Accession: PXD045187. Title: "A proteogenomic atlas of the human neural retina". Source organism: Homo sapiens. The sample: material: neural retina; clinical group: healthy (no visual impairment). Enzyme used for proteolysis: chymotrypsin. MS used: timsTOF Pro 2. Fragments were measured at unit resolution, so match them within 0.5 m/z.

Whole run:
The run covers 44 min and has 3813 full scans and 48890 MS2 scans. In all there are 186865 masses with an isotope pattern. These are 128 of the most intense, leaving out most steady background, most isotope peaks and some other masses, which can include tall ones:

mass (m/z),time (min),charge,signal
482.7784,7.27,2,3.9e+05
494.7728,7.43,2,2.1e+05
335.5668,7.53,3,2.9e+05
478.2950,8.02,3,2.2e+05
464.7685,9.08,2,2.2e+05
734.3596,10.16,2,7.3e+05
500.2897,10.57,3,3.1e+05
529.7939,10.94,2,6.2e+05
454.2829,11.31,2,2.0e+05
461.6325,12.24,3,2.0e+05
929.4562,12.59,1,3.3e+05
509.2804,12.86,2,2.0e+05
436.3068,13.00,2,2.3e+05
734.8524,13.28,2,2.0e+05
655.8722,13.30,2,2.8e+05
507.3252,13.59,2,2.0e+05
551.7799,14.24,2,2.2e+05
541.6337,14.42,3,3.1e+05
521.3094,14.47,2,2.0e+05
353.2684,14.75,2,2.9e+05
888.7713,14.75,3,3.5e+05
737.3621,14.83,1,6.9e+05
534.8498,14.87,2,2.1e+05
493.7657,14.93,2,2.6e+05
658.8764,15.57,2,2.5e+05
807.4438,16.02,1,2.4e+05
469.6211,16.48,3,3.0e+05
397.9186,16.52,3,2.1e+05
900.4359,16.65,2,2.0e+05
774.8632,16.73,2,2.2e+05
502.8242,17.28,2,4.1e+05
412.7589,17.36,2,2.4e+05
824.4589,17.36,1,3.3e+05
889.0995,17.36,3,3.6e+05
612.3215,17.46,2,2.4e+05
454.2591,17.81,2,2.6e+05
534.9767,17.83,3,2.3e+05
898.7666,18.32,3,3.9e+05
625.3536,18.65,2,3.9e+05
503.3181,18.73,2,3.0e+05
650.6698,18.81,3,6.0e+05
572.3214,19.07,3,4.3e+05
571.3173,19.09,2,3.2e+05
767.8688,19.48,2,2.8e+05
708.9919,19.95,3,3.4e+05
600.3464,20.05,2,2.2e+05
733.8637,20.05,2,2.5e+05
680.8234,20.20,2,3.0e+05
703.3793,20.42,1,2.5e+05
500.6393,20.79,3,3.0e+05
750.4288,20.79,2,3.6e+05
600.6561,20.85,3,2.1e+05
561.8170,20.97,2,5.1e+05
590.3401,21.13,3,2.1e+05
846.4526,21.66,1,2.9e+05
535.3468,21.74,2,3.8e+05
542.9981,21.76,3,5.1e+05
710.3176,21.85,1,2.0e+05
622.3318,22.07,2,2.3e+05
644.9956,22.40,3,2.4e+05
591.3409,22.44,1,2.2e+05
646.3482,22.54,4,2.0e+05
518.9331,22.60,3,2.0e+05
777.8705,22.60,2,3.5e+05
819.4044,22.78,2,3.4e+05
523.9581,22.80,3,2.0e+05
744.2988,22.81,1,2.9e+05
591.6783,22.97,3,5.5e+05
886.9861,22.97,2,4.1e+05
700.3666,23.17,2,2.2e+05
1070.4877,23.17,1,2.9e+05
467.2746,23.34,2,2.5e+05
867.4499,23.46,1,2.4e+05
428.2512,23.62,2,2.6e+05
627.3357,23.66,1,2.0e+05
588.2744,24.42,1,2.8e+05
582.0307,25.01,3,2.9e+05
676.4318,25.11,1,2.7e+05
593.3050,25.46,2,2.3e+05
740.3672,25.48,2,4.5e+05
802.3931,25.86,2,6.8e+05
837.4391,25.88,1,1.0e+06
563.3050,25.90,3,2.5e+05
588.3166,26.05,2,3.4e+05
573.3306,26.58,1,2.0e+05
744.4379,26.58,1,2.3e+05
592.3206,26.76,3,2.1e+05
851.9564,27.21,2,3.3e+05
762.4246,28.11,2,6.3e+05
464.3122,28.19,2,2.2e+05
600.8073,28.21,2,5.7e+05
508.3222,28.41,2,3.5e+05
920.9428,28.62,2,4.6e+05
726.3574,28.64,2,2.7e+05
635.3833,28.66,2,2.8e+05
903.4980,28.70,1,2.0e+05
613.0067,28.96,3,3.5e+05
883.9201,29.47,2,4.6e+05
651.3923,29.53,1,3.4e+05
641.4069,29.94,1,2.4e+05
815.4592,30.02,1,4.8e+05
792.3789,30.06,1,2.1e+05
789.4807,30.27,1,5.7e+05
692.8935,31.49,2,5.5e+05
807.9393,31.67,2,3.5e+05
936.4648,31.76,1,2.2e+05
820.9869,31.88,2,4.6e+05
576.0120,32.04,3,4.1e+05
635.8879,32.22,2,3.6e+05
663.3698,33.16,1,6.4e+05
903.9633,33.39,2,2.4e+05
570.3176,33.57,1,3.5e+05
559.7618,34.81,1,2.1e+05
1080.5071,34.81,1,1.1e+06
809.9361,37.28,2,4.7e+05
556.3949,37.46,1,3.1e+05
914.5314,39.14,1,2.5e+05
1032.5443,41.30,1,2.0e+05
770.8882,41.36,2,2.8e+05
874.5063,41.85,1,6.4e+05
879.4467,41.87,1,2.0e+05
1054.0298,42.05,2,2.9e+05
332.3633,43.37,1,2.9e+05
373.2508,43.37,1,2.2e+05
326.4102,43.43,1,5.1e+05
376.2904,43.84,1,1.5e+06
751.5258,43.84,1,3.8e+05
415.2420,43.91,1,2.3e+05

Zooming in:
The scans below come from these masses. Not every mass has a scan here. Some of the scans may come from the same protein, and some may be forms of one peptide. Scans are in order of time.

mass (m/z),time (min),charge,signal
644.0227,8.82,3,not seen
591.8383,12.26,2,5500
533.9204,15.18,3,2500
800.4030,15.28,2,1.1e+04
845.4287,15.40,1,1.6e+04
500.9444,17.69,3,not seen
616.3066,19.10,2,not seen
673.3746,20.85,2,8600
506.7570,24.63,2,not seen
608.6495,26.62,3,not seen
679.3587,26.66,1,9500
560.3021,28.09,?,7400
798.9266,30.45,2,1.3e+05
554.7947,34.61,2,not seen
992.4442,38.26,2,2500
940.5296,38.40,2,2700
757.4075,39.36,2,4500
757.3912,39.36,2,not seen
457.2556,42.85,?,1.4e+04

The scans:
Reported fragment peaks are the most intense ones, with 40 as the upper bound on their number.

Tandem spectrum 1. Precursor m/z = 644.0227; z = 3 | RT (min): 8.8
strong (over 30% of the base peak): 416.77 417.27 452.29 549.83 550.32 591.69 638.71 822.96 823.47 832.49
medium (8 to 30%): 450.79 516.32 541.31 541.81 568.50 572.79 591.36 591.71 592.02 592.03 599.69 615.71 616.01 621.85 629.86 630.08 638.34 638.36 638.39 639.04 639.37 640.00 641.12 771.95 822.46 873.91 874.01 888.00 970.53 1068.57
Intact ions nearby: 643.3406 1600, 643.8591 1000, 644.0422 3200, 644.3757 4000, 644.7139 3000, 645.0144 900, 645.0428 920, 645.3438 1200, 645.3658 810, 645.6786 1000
Fragment annotation: -
Best match: unassigned

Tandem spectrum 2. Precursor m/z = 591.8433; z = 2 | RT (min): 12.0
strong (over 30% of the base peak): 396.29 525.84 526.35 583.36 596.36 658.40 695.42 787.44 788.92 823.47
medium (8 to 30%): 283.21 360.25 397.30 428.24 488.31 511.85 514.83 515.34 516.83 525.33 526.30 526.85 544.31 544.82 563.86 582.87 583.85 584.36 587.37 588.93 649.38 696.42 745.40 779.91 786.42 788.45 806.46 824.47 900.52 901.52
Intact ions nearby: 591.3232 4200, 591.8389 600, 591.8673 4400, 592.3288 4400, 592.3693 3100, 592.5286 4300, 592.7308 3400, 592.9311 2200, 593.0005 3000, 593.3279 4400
Fragment annotation: 283.21 [b3]; 360.25 [y3]; 396.29 [b4]; 397.30 [b4 M+1]; 488.31 [y4]; 514.83 [y9++]; 525.33 [b5]; 525.84 [b10++]; 582.87 [p-H2O++]; 587.37 [y5]; 596.36 [b6]; 658.40 [y6]; 695.42 [b7]; 696.42 [b7 M+1]; 787.44 [y7]; 788.45 [y7 M+1]; 806.46 [b8-NH3]; 823.47 [b8]; 824.47 [b8 M+1]; 900.52 [y8]; 901.52 [y8 M+1]
Best match: GPKIEAVQKVN
Confidence: 0.99

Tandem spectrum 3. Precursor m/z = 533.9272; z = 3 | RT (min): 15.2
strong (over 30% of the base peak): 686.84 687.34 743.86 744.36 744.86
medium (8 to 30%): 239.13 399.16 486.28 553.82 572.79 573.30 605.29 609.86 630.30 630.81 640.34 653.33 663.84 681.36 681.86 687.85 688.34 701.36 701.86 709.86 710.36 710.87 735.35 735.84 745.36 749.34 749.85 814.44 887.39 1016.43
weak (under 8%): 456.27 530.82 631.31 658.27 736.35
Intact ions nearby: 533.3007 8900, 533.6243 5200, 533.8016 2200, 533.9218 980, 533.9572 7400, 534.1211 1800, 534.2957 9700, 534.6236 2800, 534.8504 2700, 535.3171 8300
Fragment annotation: 239.13 [y2]; 399.16 [y3]; 456.27 [b4]; 572.79 [y10++]; 630.30 [y11++]; 658.27 [y6]; 681.36 [b12++]; 686.84 [y12++]; 709.86 [b13++]; 743.86 [y13++]; 814.44 [b7]; 887.39 [y8]; 1016.43 [y9]
Best match: INLDKETKTGTC(cam)GY
Confidence: 0.99

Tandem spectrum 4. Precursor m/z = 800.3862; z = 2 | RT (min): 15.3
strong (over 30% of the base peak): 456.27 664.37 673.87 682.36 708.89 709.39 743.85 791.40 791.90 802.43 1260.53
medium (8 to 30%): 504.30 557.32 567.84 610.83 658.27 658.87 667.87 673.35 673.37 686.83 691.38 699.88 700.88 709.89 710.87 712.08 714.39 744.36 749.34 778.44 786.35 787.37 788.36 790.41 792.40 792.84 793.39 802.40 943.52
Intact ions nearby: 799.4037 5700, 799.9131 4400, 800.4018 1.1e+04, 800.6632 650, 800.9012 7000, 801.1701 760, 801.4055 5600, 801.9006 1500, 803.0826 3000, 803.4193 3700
The same neutral mass as scan 3, in a different charge state and at about the same time. Shared peaks include that scan's b4, y6, y12++ and y13++.
Fragment annotation: 456.27 [b4]; 557.32 [y5]; 658.27 [y6]; 686.83 [y12++]; 743.85 [y13++]; 786.35 [y7]; 791.40 [p-H2O++]
Best match: INLDKETKTGTC(cam)GY
Confidence: 0.99

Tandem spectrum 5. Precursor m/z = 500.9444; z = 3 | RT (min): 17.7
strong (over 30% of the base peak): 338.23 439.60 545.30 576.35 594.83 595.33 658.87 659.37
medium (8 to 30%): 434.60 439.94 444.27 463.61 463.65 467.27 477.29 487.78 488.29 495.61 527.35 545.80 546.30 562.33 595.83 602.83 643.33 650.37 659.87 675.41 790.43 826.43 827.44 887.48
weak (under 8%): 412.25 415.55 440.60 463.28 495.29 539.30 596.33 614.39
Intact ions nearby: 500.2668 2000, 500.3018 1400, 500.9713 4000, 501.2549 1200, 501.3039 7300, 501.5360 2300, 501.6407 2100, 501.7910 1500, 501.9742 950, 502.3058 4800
Fragment annotation: 338.23 [y5++]; 412.25 [b4]; 439.60 [y11+++]; 444.27 [y7++]; 463.61 [b9++]; 487.78 [y8++]; 495.29 [p-H2O+++]; 527.35 [b5 or b10++]; 545.30 [y9++]; 576.35 [y4]; 594.83 [y10++]; 614.39 [b6]; 658.87 [y11++]; 675.41 [y5]; 790.43 [y6]; 826.43 [b8]; 827.44 [b8 M+1]; 887.48 [y7]
Best match: ALKVDSPDVKRC(cam)L
Confidence: 0.99

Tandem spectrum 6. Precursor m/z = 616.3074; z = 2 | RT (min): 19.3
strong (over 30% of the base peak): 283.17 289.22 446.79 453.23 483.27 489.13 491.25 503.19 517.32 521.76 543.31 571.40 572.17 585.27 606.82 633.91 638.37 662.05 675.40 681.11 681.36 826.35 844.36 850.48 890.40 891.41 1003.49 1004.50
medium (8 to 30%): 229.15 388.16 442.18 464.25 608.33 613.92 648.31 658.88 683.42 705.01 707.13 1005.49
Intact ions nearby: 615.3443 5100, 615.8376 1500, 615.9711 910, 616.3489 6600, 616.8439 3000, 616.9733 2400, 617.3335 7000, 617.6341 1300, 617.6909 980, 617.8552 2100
Fragment annotation: 229.15 [b2]; 289.22 [y3]; 388.16 [y4 or y7++]; 517.32 [y5]; 826.35 [b7-H2O]; 844.36 [b7]; 890.40 [y8]; 891.41 [y8 M+1]; 1003.49 [y9]; 1004.50 [y9 M+1]
Best match: VELDEEEVKAA
Confidence: 0.90

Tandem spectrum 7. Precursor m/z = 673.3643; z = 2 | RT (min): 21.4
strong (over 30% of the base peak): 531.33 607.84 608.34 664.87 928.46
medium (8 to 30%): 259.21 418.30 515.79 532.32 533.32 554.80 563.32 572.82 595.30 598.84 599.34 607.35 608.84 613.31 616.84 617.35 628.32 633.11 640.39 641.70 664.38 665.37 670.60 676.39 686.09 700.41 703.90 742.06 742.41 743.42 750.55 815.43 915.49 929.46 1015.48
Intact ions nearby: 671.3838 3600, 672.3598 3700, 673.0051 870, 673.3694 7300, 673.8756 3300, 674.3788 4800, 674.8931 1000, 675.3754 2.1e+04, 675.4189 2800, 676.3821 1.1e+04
Fragment annotation: 418.30 [y4]; 531.33 [b4]; 532.32 [b4 M+1]; 533.32 [y5]; 607.84 [b11++]; 628.32 [b5]; 664.38 [p-H2O++]; 700.41 [y7-H2O]; 742.41 [b6]; 815.43 [y8]; 928.46 [b8]; 929.46 [b8 M+1]; 1015.48 [b9]
Best match: NRLFPNADSKAL
Confidence: 0.99

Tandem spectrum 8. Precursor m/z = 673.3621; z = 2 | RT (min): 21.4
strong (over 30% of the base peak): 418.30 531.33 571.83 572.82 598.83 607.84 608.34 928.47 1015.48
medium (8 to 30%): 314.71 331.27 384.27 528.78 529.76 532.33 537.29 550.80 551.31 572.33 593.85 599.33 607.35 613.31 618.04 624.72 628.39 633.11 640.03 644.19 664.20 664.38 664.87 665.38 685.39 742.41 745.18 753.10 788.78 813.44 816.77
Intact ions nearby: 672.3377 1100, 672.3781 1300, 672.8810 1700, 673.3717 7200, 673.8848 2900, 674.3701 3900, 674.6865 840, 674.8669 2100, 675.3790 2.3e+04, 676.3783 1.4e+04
Same precursor as scan 7 and at about the same time. Recurring here: that scan's b4, b5, b6, b8, b9, b11++ and y4.
Fragment annotation: 331.27 [y3]; 384.27 [b3]; 418.30 [y4]; 531.33 [b4]; 532.33 [b4 M+1]; 572.33 [b10++]; 607.84 [b11++]; 628.39 [b5]; 664.38 [p-H2O++]; 742.41 [b6]; 813.44 [b7]; 928.47 [b8]; 1015.48 [b9]
Best match: NRLFPNADSKAL
Confidence: 0.99

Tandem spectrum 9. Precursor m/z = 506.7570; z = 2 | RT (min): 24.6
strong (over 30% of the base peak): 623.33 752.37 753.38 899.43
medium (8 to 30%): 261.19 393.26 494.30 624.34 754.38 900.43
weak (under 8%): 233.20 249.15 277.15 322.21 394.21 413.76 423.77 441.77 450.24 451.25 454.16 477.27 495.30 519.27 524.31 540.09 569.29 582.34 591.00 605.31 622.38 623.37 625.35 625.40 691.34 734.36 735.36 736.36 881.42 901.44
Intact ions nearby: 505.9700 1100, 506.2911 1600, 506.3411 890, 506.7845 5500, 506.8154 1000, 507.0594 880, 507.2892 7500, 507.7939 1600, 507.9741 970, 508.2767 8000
Fragment annotation: 233.20 [a2]; 261.19 [b2]; 322.21 [y2]; 393.26 [y3]; 394.21 [y3 M+1]; 450.24 [y7++]; 477.27 [y4-NH3]; 494.30 [y4]; 519.27 [b4]; 605.31 [y5-H2O]; 623.33 [y5]; 691.34 [b6]; 734.36 [y6-H2O]; 735.36 [y6-NH3]; 736.36 [y6-NH3 M+1]; 752.37 [y6]; 753.38 [y6 M+1]; 881.42 [y7-H2O]; 899.43 [y7]; 900.43 [y7 M+1]
Best match: IFEETARF
Confidence: 0.99

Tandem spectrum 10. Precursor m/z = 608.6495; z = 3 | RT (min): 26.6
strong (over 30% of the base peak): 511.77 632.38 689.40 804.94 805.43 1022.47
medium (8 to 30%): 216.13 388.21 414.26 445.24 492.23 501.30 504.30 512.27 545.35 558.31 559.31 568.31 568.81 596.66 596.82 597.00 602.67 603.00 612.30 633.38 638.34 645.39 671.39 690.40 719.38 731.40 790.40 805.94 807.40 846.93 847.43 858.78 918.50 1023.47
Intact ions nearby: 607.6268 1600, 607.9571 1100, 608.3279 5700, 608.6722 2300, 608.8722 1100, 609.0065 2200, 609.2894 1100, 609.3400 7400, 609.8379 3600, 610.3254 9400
Fragment annotation: 216.13 [b2]; 445.24 [b8-H2O++ or y13+++]; 492.23 [b4]; 511.77 [b9++]; 545.35 [y5]; 568.31 [b10++]; 596.66 [b11++]; 632.38 [y6]; 633.38 [y6 M+1]; 671.39 [y7-H2O]; 689.40 [y7]; 690.40 [y7 M+1]; 719.38 [b6]; 731.40 [y14++]; 790.40 [b15++]; 804.94 [y15++]; 846.93 [b16++]; 1022.47 [b9]
Best match: SQFEKVSTDLGSGDKIL
Confidence: 0.99

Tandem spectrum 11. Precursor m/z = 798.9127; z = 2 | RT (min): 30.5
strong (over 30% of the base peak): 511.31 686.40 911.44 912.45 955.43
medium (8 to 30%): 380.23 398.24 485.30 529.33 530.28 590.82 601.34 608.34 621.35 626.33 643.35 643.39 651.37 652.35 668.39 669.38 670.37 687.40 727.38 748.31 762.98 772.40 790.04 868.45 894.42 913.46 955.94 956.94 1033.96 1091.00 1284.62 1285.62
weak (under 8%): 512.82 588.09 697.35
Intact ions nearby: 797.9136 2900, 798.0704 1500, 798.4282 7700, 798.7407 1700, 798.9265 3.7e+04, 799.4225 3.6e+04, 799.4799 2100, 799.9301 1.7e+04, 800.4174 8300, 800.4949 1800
Fragment annotation: -
Best match: no reliable match

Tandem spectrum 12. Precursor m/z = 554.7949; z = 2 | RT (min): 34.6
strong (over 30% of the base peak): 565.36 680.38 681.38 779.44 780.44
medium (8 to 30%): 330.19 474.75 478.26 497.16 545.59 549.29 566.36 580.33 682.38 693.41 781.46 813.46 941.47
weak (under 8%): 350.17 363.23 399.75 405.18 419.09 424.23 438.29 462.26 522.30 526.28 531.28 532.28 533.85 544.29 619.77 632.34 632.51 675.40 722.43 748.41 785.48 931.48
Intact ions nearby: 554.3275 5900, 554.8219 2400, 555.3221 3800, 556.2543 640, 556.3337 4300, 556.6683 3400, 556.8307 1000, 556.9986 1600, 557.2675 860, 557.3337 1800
Fragment annotation: 330.19 [b3]; 526.28 [b5-H2O]; 544.29 [b5]; 545.59 [p-H2O++]; 565.36 [y5]; 566.36 [y5 M+1]; 680.38 [y6]; 681.38 [y6 M+1]; 779.44 [y7]
Best match: ESLVDFSKAL
Confidence: 0.75

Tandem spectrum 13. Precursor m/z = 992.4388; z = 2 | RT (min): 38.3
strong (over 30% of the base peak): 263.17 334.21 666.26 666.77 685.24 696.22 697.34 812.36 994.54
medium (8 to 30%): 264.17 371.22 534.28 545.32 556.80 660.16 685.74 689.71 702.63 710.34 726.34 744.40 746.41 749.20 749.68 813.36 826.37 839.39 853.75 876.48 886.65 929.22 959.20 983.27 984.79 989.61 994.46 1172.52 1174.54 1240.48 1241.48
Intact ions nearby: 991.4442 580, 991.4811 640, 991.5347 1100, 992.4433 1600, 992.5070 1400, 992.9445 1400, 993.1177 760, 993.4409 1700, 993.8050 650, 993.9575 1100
Fragment annotation: 263.17 [y2]; 334.21 [y3]; 371.22 [b3]; 534.28 [y5 or b4]; 726.34 [y7-H2O]; 744.40 [y7]; 812.36 [b6]; 813.36 [b6 M+1]; 983.27 [p-H2O++]; 1172.52 [y11]; 1240.48 [b10]
Best match: LEQYYDPSDEPIAEAPF
Confidence: 0.90

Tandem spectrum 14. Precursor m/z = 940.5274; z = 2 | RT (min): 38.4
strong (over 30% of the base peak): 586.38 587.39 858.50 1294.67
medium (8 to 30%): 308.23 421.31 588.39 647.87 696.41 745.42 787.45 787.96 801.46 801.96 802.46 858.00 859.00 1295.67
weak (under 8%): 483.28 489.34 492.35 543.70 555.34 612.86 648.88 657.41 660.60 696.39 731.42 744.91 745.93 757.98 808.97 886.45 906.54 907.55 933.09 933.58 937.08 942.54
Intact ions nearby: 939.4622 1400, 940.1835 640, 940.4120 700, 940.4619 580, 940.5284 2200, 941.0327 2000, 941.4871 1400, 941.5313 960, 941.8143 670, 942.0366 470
Fragment annotation: 483.28 [b5]; 489.34 [y4]; 586.38 [y5]; 587.39 [y5 M+1]; 647.87 [b13++]; 657.41 [y6]; 696.41 [b14++]; 744.91 [b15++]; 801.46 [b16++]; 858.00 [b17++]; 906.54 [b9]; 907.55 [b9 M+1]; 1294.67 [b13]; 1295.67 [b13 M+1]
Best match: SPQGLKPVVSTEAPPIIF
Confidence: 0.90

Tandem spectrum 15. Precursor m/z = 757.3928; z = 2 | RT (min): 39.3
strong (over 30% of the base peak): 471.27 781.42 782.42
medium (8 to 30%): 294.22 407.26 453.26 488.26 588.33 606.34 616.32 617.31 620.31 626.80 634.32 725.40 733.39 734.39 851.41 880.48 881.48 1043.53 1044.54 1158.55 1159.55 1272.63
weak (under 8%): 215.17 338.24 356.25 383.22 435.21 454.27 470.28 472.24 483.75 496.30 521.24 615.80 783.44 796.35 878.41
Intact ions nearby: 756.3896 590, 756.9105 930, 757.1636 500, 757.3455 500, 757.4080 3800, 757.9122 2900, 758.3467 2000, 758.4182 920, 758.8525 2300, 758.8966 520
Fragment annotation: 215.17 [a2]; 294.22 [y2]; 338.24 [b3-H2O]; 356.25 [b3]; 453.26 [b4-H2O]; 471.27 [b4]; 472.24 [b4 M+1]; 496.30 [y4]; 606.34 [a5]; 616.32 [b5-H2O]; 634.32 [b5]; 733.39 [b6]; 734.39 [b6 M+1]; 781.42 [y7]; 782.42 [y7 M+1]; 880.48 [y8]; 881.48 [y8 M+1]; 1043.53 [y9]; 1158.55 [y10]; 1159.55 [y10 M+1]
Best match: ELLDYVGLDTTKF
Confidence: 0.99

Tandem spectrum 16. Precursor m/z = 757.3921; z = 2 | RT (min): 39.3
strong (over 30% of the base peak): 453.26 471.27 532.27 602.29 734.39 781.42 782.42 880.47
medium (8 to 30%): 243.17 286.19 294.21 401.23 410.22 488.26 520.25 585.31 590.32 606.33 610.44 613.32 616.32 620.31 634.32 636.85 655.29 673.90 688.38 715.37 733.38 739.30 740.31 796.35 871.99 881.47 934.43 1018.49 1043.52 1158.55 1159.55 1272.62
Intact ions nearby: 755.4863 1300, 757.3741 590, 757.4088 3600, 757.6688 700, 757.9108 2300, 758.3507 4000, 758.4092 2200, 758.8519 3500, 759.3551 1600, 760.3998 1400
Same precursor as scan 15 and at about the same time. Recurring here: that scan's b4, b5, b6, y2, y7, y8, y9 and y10.
Fragment annotation: 243.17 [b2]; 294.21 [y2]; 453.26 [b4-H2O]; 471.27 [b4]; 606.33 [a5]; 616.32 [b5-H2O]; 634.32 [b5]; 715.37 [b6-H2O]; 733.38 [b6]; 781.42 [y7]; 782.42 [y7 M+1]; 880.47 [y8]; 881.47 [y8 M+1]; 1018.49 [b9]; 1043.52 [y9]; 1158.55 [y10]
Best match: ELLDYVGLDTTKF
Confidence: 0.99

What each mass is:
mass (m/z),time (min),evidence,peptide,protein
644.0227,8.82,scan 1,not assigned,-
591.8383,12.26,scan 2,GPKIEAVQKVN,HDGFL2
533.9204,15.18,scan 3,INLDKETKTGTC(cam)GY,NDUFS6
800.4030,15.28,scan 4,INLDKETKTGTC(cam)GY,NDUFS6
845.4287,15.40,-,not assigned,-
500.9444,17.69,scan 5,ALKVDSPDVKRC(cam)L,HDGFL2
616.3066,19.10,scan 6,VELDEEEVKAA,BCL2L13
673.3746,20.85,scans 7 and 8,NRLFPNADSKAL,MAPK1
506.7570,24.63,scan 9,IFEETARF,MAPK1
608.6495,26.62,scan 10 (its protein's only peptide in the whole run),SQFEKVSTDLGSGDKIL,LZIC (rests on one peptide)
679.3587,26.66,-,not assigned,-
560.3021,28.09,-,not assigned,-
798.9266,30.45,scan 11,not assigned,-
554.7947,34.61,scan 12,ESLVDFSKAL (uncertain),"HADH, if the peptide is right"
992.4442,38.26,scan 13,LEQYYDPSDEPIAEAPF,MAPK1
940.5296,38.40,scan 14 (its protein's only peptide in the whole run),SPQGLKPVVSTEAPPIIF,COX7A2L (rests on one peptide)
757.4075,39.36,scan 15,ELLDYVGLDTTKF,HADH
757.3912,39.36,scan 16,ELLDYVGLDTTKF,HADH
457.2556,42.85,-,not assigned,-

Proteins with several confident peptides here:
- Scans 2 and 5: 2 peptides of Hepatoma-derived growth factor-related protein 2 (HDGFL2, Q7Z4V5). These scans cover residues 485-497 and 552-562 of its 671 residues.
- Scans 7, 8, 9 and 13: 3 peptides of Mitogen-activated protein kinase 1 (MAPK1, P28482). These scans cover residues 276-287, 313-329 and 347-354 of its 360 residues.